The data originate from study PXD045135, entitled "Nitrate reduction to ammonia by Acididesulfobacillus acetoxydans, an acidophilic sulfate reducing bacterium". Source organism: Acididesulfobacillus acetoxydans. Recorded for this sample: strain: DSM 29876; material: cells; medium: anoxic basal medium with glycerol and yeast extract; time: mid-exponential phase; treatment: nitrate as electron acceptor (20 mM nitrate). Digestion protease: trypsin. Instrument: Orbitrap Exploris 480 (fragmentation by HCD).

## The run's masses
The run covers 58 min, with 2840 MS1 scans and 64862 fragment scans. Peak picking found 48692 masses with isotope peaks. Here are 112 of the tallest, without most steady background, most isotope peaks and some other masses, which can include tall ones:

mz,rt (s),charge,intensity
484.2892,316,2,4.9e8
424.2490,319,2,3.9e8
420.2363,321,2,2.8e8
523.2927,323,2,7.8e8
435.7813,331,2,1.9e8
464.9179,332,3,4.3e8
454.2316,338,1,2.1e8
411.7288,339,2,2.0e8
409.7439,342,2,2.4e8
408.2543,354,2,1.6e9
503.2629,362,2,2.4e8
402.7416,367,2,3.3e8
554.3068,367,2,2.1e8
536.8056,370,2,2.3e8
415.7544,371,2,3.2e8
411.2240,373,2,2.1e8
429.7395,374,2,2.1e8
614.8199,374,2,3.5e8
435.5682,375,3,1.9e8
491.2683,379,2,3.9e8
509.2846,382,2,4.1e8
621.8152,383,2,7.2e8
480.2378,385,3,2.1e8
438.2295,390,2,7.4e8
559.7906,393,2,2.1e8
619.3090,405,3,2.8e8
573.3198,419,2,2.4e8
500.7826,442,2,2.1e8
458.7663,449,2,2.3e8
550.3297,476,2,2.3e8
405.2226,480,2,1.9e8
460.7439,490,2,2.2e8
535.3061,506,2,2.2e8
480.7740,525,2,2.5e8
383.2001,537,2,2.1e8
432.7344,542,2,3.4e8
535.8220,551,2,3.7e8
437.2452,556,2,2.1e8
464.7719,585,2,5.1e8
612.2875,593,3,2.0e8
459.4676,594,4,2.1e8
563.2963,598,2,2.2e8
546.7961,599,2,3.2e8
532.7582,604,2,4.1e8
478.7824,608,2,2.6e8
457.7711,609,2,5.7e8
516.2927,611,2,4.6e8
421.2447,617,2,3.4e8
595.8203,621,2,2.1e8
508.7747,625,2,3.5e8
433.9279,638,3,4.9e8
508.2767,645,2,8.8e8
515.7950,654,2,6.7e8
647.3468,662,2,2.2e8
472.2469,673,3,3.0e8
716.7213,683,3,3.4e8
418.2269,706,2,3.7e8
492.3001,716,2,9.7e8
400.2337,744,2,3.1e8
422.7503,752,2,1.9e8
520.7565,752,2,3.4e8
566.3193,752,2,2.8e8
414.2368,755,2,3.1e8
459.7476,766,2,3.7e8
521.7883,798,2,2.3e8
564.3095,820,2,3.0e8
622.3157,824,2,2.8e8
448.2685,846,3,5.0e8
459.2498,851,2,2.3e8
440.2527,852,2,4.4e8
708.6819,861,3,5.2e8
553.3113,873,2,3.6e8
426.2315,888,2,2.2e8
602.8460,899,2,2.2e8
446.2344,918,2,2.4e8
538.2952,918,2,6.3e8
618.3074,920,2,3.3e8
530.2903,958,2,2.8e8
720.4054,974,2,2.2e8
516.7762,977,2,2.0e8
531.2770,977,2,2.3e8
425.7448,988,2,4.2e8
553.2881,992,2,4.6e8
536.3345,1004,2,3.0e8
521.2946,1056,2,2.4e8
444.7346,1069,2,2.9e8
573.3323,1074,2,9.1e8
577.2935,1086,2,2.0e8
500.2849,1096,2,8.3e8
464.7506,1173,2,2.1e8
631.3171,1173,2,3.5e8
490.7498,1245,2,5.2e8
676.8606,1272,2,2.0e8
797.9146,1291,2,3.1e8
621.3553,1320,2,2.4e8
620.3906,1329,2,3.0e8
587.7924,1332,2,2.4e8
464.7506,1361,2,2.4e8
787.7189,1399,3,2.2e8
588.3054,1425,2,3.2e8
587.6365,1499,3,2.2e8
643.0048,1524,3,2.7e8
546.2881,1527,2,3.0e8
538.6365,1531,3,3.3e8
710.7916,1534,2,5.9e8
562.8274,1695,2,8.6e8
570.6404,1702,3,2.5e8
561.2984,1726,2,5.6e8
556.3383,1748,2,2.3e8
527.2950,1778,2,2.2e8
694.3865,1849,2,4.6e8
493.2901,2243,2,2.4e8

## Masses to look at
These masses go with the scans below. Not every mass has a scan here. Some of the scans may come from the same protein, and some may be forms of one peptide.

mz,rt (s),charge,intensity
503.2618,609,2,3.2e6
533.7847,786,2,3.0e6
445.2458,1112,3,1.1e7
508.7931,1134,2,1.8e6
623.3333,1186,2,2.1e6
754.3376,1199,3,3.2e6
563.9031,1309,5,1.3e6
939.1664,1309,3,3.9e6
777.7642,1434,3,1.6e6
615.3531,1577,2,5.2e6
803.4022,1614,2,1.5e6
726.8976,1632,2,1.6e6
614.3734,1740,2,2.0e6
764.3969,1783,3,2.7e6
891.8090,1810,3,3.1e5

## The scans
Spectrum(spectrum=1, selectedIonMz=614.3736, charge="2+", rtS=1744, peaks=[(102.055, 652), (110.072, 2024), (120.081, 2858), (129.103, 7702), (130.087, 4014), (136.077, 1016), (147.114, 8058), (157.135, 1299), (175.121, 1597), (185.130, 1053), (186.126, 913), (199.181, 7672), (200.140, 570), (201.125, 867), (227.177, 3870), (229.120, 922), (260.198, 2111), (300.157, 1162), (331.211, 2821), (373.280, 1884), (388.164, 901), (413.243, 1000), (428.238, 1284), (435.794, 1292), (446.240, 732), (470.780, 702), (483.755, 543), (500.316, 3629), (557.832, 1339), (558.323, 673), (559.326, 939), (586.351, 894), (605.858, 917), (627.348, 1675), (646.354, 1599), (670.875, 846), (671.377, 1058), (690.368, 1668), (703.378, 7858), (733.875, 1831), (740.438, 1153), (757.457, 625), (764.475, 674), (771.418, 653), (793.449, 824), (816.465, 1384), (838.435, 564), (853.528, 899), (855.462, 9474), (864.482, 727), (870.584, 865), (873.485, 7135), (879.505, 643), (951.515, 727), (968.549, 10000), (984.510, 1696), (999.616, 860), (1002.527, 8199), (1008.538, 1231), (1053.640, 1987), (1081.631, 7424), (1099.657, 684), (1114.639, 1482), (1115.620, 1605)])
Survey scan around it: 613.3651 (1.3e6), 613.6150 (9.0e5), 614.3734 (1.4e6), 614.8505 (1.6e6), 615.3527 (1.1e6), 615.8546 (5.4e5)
Candidate: LDELRLDLLK
Confidence in the match: 0.99
Source protein: Aminotransferase (DEACI_0361, A0A8S0XCI3)
Fragment assignments:
- b(8), 968.549
- b(7), 855.462
- y(1), 147.114
- y(1)-H2O, 129.103
- b(9), 1081.631
- y(1)-NH3, 130.087
- y(8)^2+, 500.316
- y(2), 260.198
- a(9), 1053.640
- y(3), 373.280
- b(5), 627.348
- y(9), 1114.639
- y(9)^2+, 557.832
- y(7)^2+, 435.794
- b(7)^2+, 428.238
- b(6), 740.438
- b(2), 229.120
- precursor-NH3^2+, 605.858
- a(2), 201.125
- y(7), 870.584
- y(8), 999.616
- b(8)-NH3, 951.515
- immonium E, 102.055
- b(7)-NH3, 838.435
Looks chimeric with: LLEGLGSLDGVR, charge 2, m/z 614.85; its peaks: y(1) 175.121, b(2) 227.177, y(3) 331.211, b(4) 413.243, y(4) 446.240, y(5) 559.326, y(6) 646.354, y(7) 703.378, y(8) 816.465, y(9) 873.485, y(10) 1002.527

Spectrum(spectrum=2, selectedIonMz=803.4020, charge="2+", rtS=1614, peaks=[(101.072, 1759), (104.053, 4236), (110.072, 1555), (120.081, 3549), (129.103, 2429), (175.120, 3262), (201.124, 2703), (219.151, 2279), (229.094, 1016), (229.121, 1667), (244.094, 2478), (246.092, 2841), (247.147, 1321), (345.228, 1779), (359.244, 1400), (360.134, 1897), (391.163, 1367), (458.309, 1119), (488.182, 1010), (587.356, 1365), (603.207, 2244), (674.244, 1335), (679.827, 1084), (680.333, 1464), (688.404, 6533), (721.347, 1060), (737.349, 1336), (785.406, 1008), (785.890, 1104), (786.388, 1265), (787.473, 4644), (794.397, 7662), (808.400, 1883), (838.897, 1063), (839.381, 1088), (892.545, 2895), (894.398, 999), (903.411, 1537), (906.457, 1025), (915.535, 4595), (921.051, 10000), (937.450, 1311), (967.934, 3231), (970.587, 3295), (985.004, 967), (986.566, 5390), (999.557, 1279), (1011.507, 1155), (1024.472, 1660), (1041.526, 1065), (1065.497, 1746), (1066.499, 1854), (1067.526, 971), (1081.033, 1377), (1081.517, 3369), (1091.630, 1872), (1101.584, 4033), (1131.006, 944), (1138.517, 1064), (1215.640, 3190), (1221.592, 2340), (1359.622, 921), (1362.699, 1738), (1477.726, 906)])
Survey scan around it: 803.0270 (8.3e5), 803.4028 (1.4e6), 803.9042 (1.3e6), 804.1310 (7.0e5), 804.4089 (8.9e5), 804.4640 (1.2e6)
Candidate: QDFNDAQVTEVLAR
Confidence in the match: 0.99
Source protein: Aspartyl/glutamyl-tRNA amidotransferase subunit B-related protein (DEACI_1271, A0A8S0Y0U8)
Fragment assignments:
- precursor-H2O^2+, 794.397
- y(6), 688.404
- y(9), 986.566
- y(7), 787.473
- y(8), 915.535
- y(10), 1101.584
- immonium F, 120.081
- y(1), 175.120
- y(11), 1215.640
- internal VT, 201.124
- b(2), 244.094
- b(5)-NH3, 603.207
- a(1), 101.072
- y(12), 1362.699
- internal EV, 229.121
- y(3), 359.244
- b(3), 391.163
- y(5), 587.356
- b(6)-NH3, 674.244
- y(4), 458.309
- b(4)-NH3, 488.182
- y(13), 1477.726
Looks chimeric with: MNNLEEMADHGVEQANYDAVR, charge 3, m/z 802.69; its peaks: b(2) 246.092, y(3) 345.228, b(3) 360.134, y(7) 808.400, y(9) 1065.497, y(11) 1221.592

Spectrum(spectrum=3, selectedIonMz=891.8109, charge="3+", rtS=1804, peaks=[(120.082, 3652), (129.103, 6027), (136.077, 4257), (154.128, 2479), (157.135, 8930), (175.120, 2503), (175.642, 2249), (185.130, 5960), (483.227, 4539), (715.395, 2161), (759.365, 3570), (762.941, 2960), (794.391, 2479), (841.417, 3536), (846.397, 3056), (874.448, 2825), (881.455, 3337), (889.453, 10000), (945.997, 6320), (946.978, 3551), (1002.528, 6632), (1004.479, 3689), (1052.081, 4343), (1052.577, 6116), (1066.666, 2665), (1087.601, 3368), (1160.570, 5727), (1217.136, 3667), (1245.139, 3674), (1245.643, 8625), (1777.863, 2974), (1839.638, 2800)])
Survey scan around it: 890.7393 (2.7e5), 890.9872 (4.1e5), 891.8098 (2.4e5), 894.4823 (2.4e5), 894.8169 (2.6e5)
Candidate: ALGSGNAVLLPNHGLVGVGTSPEEAWK
Confidence in the match: 0.90
Source protein: Class II Aldolase and Adducin N-terminal domain protein (DEACI_0872, A0A8S0W9M7)
Fragment assignments:
- y(17)^2+, 889.453
- a(2), 157.135
- y(25)^2+ 13C, 1245.643
- y(19)^2+, 1002.528
- y(18)^2+, 945.997
- y(20)^2+ 13C, 1052.577
- y(1)-H2O, 129.103
- b(2), 185.130
- y(11), 1160.570
- b(6)-NH3, 483.227
- y(20)^2+, 1052.081
- y(9), 1004.479
- y(25)^2+, 1245.139
- y(6), 759.365
- y(21)^2+, 1087.601
- y(7), 846.397
- y(17), 1777.863

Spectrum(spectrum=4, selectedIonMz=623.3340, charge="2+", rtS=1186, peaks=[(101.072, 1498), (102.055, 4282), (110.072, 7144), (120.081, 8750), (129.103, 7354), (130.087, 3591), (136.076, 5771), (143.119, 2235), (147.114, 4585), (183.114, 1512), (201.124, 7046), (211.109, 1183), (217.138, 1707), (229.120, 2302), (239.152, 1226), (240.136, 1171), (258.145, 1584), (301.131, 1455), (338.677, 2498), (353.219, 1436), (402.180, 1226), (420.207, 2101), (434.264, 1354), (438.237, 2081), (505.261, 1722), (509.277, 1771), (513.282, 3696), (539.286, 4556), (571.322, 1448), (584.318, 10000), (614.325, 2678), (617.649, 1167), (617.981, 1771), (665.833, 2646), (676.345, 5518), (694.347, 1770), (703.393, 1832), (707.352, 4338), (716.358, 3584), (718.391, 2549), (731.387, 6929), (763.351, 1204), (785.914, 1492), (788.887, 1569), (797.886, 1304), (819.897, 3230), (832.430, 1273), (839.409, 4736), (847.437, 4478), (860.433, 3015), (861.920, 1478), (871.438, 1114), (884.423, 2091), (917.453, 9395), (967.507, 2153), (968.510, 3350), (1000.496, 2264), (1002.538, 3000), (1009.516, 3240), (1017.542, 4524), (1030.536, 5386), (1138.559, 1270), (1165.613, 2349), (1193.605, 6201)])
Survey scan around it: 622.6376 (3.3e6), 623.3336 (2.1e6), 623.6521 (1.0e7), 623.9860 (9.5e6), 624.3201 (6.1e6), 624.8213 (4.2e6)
Candidate: EVGIEFHSLSK
Confidence in the match: 0.99
Source protein: Aminotransferase (DEACI_0361, A0A8S0XCI3)
Fragment assignments:
- immonium F, 120.081
- y(1)-H2O, 129.103
- immonium H, 110.072
- a(2), 201.124
- y(1), 147.114
- y(9), 1017.542
- y(7), 847.437
- a(1), 102.055
- y(1)-NH3, 130.087
- precursor-H2O^2+, 614.325
- y(6), 718.391
- b(2), 229.120
- y(9)^2+, 509.277
- a(3), 258.145
- y(5), 571.322
- y(4), 434.264
- b(2)-H2O, 211.109
Looks chimeric with: VRQEAFEGLYHTYQK, charge 3, m/z 623.65; its peaks: y(3) 438.237, b(4) 513.282, y(4) 539.286, b(5) 584.318, y(5) 676.345, b(6) 731.387, y(6) 839.409, b(7) 860.433, b(8) 917.453, y(8) 1009.516, b(9) 1030.536, y(9) 1138.559, b(10) 1193.605

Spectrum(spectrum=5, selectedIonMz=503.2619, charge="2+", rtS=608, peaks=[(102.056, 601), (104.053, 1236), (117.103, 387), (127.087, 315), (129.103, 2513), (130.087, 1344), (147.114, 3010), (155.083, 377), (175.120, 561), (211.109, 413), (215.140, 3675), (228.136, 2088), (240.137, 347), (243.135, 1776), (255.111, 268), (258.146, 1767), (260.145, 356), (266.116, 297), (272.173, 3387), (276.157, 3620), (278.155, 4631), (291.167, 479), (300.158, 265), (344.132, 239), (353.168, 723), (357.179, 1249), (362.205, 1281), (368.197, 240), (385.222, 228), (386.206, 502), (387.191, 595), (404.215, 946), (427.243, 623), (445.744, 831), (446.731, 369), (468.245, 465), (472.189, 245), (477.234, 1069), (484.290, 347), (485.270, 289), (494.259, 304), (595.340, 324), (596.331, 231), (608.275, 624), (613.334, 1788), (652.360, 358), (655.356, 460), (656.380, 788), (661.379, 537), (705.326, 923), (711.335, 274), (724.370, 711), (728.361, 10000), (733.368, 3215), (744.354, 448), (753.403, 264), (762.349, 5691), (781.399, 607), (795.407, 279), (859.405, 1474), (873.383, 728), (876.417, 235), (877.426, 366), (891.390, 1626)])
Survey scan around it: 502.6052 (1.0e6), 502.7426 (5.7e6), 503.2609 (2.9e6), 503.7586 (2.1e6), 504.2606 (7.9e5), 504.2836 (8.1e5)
Candidate: DRLVEDMK
Confidence in the match: 0.90
Source protein: Aspartyl/glutamyl-tRNA amidotransferase subunit B-related protein (DEACI_1271, A0A8S0Y0U8)
Fragment assignments:
- b(6), 728.361
- y(2), 278.155
- y(1), 147.114
- y(1)-H2O, 129.103
- b(5), 613.334
- b(7), 859.405
- y(1)-NH3, 130.087
- immonium M, 104.053
- y(7)^2+, 445.744
- immonium E, 102.056
- y(2)-H2O, 260.145
- b(4), 484.290
- b(6)-NH3, 711.335
- b(2)-NH3, 255.111
- b(3)-NH3, 368.197
- b(3), 385.222
Looks chimeric with: IEGPMDAGSK, charge 2, m/z 502.74; its peaks: b(2) 243.135, y(3) 291.167, b(3) 300.158, y(4) 362.205, y(5) 477.234, y(6) 608.275, y(7) 705.326, y(8) 762.349, y(9) 891.390

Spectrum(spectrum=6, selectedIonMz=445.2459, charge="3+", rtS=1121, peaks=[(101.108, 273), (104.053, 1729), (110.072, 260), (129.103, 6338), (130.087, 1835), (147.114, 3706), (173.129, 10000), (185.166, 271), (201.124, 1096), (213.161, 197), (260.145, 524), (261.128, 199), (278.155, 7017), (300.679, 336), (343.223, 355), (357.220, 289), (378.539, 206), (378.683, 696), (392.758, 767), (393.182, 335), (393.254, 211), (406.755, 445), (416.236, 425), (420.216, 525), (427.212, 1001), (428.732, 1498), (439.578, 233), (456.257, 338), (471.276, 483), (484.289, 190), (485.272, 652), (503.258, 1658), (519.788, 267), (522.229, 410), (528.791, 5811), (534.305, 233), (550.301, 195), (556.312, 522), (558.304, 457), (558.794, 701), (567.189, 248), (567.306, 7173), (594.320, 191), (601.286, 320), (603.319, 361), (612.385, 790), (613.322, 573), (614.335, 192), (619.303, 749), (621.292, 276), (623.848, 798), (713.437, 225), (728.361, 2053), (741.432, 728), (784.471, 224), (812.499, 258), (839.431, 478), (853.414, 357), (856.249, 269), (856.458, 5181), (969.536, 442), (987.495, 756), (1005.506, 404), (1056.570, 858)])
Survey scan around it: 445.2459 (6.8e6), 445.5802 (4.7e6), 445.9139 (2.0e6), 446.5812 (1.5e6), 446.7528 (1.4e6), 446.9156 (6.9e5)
Compared with scan 5, the neutral mass is about 328.21 Da heavier. Recurring here: that scan's y(1) and y(2). Moved by the same mass: scan 5's b(3) to 713.437 (b(6) here), b(4) to 812.499 (b(7) here), b(6) to 1056.570 (b(9) here).
Candidate: SLKDRLVEDMK
Confidence in the match: 0.99
Source protein: Aspartyl/glutamyl-tRNA amidotransferase subunit B-related protein (DEACI_1271, A0A8S0Y0U8)
Fragment assignments:
- a(2), 173.129
- y(9)^2+, 567.306
- y(2), 278.155
- y(1)-H2O, 129.103
- b(9)^2+, 528.791
- y(1), 147.114
- y(1)-NH3, 130.087
- immonium M, 104.053
- y(8)^2+, 503.258
- b(2), 201.124
- b(9), 1056.570
- y(10)^2+, 623.848
- y(8)-H2O, 987.495
- y(9)-NH3^2+, 558.794
- y(2)-H2O, 260.145
- b(8)^2+, 471.276
- y(9)-H2O^2+, 558.304
- b(7)^2+, 406.755
- y(10)^3+, 416.236
- y(4), 522.229
- y(8), 1005.506
- b(5)^2+, 300.679
- y(3), 393.182
- b(6)^2+, 357.220
- y(5), 621.292
- immonium K, 101.108
- internal LV-CO, 185.166
- b(9)-H2O^2+, 519.788
- b(7), 812.499
- b(6), 713.437
- y(9)^3+, 378.539
- y(2)-NH3, 261.128
- internal LV, 213.161
- internal DRLV, 484.289

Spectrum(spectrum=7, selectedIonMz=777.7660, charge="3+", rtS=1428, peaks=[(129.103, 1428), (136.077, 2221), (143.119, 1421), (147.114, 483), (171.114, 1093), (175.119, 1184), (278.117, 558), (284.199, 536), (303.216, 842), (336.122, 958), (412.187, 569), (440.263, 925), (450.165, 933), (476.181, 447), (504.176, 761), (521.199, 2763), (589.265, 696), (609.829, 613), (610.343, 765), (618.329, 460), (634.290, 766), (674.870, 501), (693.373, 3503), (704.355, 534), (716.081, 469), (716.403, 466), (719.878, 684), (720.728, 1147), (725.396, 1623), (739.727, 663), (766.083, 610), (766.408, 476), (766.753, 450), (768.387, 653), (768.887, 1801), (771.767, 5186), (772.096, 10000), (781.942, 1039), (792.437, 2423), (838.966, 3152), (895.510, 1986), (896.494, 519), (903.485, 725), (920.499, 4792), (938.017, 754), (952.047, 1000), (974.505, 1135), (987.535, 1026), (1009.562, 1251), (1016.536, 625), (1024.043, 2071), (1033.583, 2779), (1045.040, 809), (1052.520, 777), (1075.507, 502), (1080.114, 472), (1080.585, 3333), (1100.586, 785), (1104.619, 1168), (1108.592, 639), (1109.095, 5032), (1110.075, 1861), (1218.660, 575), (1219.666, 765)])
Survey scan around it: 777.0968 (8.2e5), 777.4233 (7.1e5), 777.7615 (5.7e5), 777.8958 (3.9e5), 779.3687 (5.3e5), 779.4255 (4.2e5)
Candidate: QGKDLINLTIGSPDRPPAPSVR
Confidence in the match: 0.90
Source protein: Aminotransferase (DEACI_0361, A0A8S0XCI3)
Fragment assignments:
- precursor-NH3^3+, 772.096
- precursor-H2O^3+, 771.767
- y(16)^2+, 838.966
- y(17)^2+, 895.510
- y(14)^2+, 725.396
- y(19)^2+, 1009.562
- y(1), 175.119
- y(15)^2+, 781.942
- y(18)^2+, 952.047
- y(8)^2+, 440.263
- b(4)-NH3, 412.187
- y(13)^2+, 674.870
- y(14)-H2O^2+, 716.403
- y(12)^2+, 618.329

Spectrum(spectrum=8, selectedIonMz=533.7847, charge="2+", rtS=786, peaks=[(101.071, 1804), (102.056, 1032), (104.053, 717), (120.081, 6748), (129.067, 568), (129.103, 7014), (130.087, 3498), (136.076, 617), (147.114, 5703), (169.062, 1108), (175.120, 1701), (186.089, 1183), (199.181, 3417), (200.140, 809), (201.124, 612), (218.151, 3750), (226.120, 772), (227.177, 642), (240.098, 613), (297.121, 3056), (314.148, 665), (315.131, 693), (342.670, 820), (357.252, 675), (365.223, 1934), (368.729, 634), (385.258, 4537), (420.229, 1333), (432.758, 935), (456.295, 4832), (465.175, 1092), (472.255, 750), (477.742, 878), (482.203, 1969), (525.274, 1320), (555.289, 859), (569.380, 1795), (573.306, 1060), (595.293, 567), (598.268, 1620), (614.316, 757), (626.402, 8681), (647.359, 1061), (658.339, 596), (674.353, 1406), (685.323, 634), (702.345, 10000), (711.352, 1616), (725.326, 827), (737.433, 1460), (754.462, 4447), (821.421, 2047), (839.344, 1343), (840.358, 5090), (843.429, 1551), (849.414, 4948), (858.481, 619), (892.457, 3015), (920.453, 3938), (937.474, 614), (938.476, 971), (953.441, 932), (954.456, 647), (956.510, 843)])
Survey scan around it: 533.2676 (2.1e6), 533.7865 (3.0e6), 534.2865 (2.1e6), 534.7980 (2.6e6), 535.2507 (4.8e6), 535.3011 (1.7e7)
Candidate: RDSLTEFAK
Confidence in the match: 0.99
Source protein: Aspartyl/glutamyl-tRNA amidotransferase subunit B-related protein (DEACI_1271, A0A8S0Y0U8)
Fragment assignments:
- b(6), 702.345
- y(1)-H2O, 129.103
- immonium F, 120.081
- y(1), 147.114
- b(7), 849.414
- b(8), 920.453
- y(2), 218.151
- y(1)-NH3, 130.087
- a(8), 892.457
- a(7), 821.421
- y(3), 365.223
- a(6), 674.353
- precursor-NH3^2+, 525.274
- b(5), 573.306
- immonium E, 102.056
- b(5)-H2O, 555.289
- b(6)-H2O^2+, 342.670
- y(2)-H2O, 200.140
- b(4), 472.255
- b(6)-NH3, 685.323
- y(2)-NH3, 201.124

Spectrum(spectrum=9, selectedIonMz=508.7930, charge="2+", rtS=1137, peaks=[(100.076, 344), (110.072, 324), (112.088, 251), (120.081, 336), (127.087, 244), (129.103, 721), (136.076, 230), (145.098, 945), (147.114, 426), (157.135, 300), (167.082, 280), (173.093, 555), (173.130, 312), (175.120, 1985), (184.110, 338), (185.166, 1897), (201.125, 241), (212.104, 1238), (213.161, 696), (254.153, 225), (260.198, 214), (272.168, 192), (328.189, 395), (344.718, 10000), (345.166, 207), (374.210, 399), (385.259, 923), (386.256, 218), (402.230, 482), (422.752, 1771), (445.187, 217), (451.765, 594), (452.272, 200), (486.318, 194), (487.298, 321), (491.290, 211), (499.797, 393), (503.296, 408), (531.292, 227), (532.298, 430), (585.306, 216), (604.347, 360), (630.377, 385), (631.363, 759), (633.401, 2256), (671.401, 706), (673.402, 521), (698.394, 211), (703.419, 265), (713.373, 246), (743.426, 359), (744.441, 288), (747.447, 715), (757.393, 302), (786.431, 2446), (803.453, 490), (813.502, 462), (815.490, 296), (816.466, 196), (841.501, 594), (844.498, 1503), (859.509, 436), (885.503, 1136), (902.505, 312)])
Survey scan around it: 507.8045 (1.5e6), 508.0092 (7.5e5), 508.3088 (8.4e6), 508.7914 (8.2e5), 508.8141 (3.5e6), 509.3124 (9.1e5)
Candidate: ATPNPYLLK
Confidence in the match: 0.99
Source protein: Diaminopimelate decarboxylase (lysA, A0A8S0XAF5)
Fragment assignments:
- y(5), 633.401
- y(7)^2+, 422.752
- y(7), 844.498
- a(2), 145.098
- y(1)-H2O, 129.103
- y(6), 747.447
- b(2), 173.093
- y(1), 147.114
- internal PYL, 374.210
- internal PYLL, 487.298
- b(7), 757.393
- immonium Y, 136.076
- internal PNPYL, 585.306
- y(2), 260.198
- internal PNPYLL, 698.394

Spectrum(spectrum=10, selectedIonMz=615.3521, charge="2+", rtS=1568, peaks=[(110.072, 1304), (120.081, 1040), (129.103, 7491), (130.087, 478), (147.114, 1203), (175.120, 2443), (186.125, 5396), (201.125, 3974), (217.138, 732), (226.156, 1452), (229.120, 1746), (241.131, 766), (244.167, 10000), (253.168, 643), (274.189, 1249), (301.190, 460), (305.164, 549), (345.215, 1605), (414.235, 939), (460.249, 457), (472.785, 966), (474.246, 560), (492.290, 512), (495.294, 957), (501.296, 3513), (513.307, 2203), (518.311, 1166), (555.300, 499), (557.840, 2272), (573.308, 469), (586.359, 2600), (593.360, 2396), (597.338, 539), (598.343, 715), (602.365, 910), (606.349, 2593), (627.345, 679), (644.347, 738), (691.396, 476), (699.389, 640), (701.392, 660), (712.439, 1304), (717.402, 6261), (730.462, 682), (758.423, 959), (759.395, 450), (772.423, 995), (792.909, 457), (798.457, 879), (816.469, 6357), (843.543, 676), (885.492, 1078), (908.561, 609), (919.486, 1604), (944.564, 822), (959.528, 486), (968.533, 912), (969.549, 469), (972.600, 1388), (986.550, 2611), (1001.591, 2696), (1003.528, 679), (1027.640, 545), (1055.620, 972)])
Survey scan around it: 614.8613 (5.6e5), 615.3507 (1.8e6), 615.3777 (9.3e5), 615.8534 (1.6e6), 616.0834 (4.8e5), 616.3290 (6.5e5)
Candidate: DLGKVMGALTPK
Confidence in the match: 0.99
Source protein: Aspartyl/glutamyl-tRNA amidotransferase subunit B-related protein (DEACI_1271, A0A8S0Y0U8)
Fragment assignments:
- y(2), 244.167
- y(1)-H2O, 129.103
- y(8), 816.469
- y(7), 717.402
- internal GK, 186.125
- a(2), 201.125
- y(10)^2+, 501.296
- y(10), 1001.591
- y(6), 586.359
- precursor-H2O^2+, 606.349
- y(11)^2+, 557.840
- b(5), 513.307
- b(2), 229.120
- y(3), 345.215
- y(2)-H2O, 226.156
- y(1), 147.114
- b(9), 885.492
- y(9)^2+, 472.785
- b(5)-H2O, 495.294
- b(4), 414.235
- b(10)-H2O, 968.533
- y(8)-H2O, 798.457
- y(9), 944.564
- b(6), 644.347
- y(7)-H2O, 699.389
- y(10)-H2O^2+, 492.290
- y(1)-NH3, 130.087

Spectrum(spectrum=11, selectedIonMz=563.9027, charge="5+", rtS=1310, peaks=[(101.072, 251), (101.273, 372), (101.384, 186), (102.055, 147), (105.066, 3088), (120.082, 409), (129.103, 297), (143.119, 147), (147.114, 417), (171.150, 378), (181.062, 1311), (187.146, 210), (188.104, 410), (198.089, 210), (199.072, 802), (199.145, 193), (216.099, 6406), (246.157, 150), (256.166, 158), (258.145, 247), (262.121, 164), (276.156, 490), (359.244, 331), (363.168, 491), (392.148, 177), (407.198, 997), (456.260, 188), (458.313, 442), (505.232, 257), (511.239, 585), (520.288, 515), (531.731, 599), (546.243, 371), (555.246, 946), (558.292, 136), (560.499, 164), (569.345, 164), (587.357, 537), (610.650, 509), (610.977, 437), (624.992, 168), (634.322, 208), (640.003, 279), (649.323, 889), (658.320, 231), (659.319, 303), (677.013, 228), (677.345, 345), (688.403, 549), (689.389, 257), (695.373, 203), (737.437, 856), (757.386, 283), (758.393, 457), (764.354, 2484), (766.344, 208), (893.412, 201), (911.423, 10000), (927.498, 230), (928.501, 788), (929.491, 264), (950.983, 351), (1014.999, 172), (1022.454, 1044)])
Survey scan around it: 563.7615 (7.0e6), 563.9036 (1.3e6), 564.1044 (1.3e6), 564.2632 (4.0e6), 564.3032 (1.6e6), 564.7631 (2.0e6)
Compared with scan 2, this peptide measures about 1209.69 Da heavier. Shared peaks include that scan's y(3), y(4), y(5) and y(6).
Candidate: AAIKNAEIDKRQDFNDAQVTEVLAR
Confidence in the match: 0.90
Source protein: Aspartyl/glutamyl-tRNA amidotransferase subunit B-related protein (DEACI_1271, A0A8S0Y0U8)
Fragment assignments:
- y(6), 688.403
- y(5), 587.357
- b(16)^3+, 610.650
- y(4), 458.313
- immonium F, 120.082
- b(17)^2+, 950.983
- b(18)^3+ 13C, 677.345
- y(3), 359.244
- immonium Q, 101.072
- b(18)^3+, 677.013
- b(17)^3+, 634.322
- b(18)^2+, 1014.999
- b(6), 569.345
- precursor-NH3^5+, 560.499
- b(3), 256.166
- y(2), 246.157
- immonium E, 102.055

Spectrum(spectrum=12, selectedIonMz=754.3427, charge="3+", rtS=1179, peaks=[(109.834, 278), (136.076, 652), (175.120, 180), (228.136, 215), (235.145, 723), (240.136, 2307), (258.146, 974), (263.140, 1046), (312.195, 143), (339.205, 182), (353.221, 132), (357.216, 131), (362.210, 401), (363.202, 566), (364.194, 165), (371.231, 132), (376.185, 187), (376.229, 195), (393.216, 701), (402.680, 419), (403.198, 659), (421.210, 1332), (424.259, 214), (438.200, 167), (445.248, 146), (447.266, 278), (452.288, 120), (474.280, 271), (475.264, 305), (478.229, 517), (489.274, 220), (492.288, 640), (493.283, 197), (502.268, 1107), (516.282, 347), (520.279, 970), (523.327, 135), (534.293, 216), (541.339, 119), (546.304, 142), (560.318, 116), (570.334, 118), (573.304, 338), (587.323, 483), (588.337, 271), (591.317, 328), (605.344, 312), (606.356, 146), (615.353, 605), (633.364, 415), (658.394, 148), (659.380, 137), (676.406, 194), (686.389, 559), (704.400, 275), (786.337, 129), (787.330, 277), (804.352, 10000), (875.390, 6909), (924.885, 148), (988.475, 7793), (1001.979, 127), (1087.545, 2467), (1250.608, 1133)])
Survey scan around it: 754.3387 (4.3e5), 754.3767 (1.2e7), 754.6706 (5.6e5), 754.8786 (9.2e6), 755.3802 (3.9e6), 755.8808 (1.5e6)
Candidate: no confident match
Seems to contain ions of: GTVYVLAPNDDTSR, charge 2, m/z 754.38; its peaks: y(1) 175.120, b(3) 258.146, b(4) 421.210, y(4) 478.229, b(5) 520.279, b(6) 633.364, b(7) 704.400, y(7) 804.352, y(8) 875.390, y(9) 988.475, y(10) 1087.545, y(11) 1250.608

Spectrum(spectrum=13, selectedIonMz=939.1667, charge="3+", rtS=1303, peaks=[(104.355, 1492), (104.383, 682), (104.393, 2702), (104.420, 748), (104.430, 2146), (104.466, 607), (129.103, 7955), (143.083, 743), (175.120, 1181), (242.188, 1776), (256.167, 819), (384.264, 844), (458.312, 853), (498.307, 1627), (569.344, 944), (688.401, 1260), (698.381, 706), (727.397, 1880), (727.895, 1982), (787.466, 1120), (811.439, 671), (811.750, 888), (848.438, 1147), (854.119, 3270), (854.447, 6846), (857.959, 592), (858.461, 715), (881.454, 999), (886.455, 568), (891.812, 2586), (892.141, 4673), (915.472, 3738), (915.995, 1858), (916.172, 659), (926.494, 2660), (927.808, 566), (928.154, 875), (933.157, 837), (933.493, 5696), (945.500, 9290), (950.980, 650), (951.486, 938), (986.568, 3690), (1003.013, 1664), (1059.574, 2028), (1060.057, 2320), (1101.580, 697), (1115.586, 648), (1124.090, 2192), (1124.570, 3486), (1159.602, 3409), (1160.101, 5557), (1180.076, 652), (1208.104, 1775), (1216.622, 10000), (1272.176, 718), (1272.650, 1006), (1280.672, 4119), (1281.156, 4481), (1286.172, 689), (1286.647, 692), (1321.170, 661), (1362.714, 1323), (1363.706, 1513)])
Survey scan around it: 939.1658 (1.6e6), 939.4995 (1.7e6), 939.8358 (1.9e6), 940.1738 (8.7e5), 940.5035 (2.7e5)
Same neutral mass as scan 11, at another charge and at about the same time. Shared peaks include scan 11's b(3), b(6), b(17)^2+, y(4) and y(6).
Candidate: AAIKNAEIDKRQDFNDAQVTEVLAR
Confidence in the match: 0.99
Source protein: Aspartyl/glutamyl-tRNA amidotransferase subunit B-related protein (DEACI_1271, A0A8S0Y0U8)
Fragment assignments:
- y(21)^2+, 1216.622
- y(16)^2+, 945.500
- y(22)^3+ 13C, 854.447
- precursor-NH3^3+, 933.493
- y(20)^2+ 13C, 1160.101
- y(23)^3+ 13C, 892.141
- y(22)^2+, 1280.672
- b(16)^2+, 915.472
- y(9), 986.568
- y(20)^2+, 1159.602
- y(22)^3+, 854.119
- b(9), 926.494
- y(23)^3+, 891.812
- y(19)^2+, 1124.090
- y(18)^2+, 1059.574
- b(13)^2+ 13C, 727.895
- b(13)^2+, 727.397
- internal IK, 242.188
- y(21)-NH3^2+, 1208.104
- y(17)^2+, 1003.013
- b(5), 498.307
- y(24)-H2O^2+, 1363.706
- y(12), 1362.714
- y(6), 688.401
- y(1), 175.120
- y(7), 787.466
- y(15)^2+, 881.454
- b(6), 569.344
- b(17)^2+ 13C, 951.486
- y(4), 458.312
- b(4), 384.264
- precursor-H2O^3+, 933.157
- b(3), 256.167
- b(2), 143.083
- b(15)^2+ 13C, 858.461
- b(7), 698.381
- y(10), 1101.580
- b(17)^2+, 950.980
- b(15)^2+, 857.959

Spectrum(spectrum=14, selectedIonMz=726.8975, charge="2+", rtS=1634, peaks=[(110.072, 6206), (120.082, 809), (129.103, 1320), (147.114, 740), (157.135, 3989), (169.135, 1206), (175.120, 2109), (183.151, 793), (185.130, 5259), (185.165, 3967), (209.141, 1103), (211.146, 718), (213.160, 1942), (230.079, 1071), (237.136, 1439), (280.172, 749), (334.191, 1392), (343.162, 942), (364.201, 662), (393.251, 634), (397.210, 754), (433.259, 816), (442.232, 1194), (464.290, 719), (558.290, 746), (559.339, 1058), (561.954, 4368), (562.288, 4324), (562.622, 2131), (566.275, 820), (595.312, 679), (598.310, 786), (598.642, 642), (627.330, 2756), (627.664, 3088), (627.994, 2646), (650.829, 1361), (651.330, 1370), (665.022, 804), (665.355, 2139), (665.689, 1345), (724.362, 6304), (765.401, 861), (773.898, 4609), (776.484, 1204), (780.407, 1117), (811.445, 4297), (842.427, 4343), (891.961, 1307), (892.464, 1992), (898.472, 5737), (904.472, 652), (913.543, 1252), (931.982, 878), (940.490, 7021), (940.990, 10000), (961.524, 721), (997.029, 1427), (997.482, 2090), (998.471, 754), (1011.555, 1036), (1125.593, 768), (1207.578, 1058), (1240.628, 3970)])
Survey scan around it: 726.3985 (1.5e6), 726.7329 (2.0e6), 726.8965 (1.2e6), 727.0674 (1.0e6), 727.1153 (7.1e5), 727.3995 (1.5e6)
Candidate: IVDNLSPSYAFVK
Confidence in the match: 0.99
Source protein: Membrane-fusion protein (DEACI_0175, A0A8S0WQV0)
Fragment assignments:
- y(8), 898.472
- y(7), 811.445
- y(11), 1240.628
- a(2), 185.165
- b(2), 213.160
- y(1)-H2O, 129.103
- b(4), 442.232
- y(9), 1011.555
- internal DNL, 343.162
- immonium F, 120.082
- y(10), 1125.593
- y(1), 147.114
- y(4), 464.290
- y(3), 393.251

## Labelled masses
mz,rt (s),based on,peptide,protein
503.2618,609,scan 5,DRLVEDMK,Aspartyl/glutamyl-tRNA amidotransferase subunit B-related protein (A0A8S0Y0U8)
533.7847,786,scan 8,RDSLTEFAK,Aspartyl/glutamyl-tRNA amidotransferase subunit B-related protein (A0A8S0Y0U8)
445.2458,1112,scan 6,SLKDRLVEDMK,Aspartyl/glutamyl-tRNA amidotransferase subunit B-related protein (A0A8S0Y0U8)
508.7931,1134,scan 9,ATPNPYLLK,lysA
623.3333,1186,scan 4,EVGIEFHSLSK,Aminotransferase (A0A8S0XCI3)
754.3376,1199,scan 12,no label,-
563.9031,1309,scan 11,AAIKNAEIDKRQDFNDAQVTEVLAR,Aspartyl/glutamyl-tRNA amidotransferase subunit B-related protein (A0A8S0Y0U8)
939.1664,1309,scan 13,AAIKNAEIDKRQDFNDAQVTEVLAR,Aspartyl/glutamyl-tRNA amidotransferase subunit B-related protein (A0A8S0Y0U8)
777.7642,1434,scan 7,QGKDLINLTIGSPDRPPAPSVR,Aminotransferase (A0A8S0XCI3)
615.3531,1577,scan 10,DLGKVMGALTPK,Aspartyl/glutamyl-tRNA amidotransferase subunit B-related protein (A0A8S0Y0U8)
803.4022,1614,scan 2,QDFNDAQVTEVLAR,Aspartyl/glutamyl-tRNA amidotransferase subunit B-related protein (A0A8S0Y0U8)
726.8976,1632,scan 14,IVDNLSPSYAFVK,Membrane-fusion protein (A0A8S0WQV0)
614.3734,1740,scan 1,LDELRLDLLK,Aminotransferase (A0A8S0XCI3)
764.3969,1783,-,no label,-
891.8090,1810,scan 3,ALGSGNAVLLPNHGLVGVGTSPEEAWK,Class II Aldolase and Adducin N-terminal domain protein (A0A8S0W9M7)

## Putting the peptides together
- Scans 1, 4 and 7: 3 peptides of Aminotransferase (DEACI_0361, A0A8S0XCI3). These scans cover residues 17-48 and 227-237 of its 391 residues.
- Scans 2, 5, 6, 8, 10, 11 and 13: 6 peptides of Aspartyl/glutamyl-tRNA amidotransferase subunit B-related protein (DEACI_1271, A0A8S0Y0U8). These scans cover residues 2-12, 33-57, 63-71 and 119-130 of its 150 residues.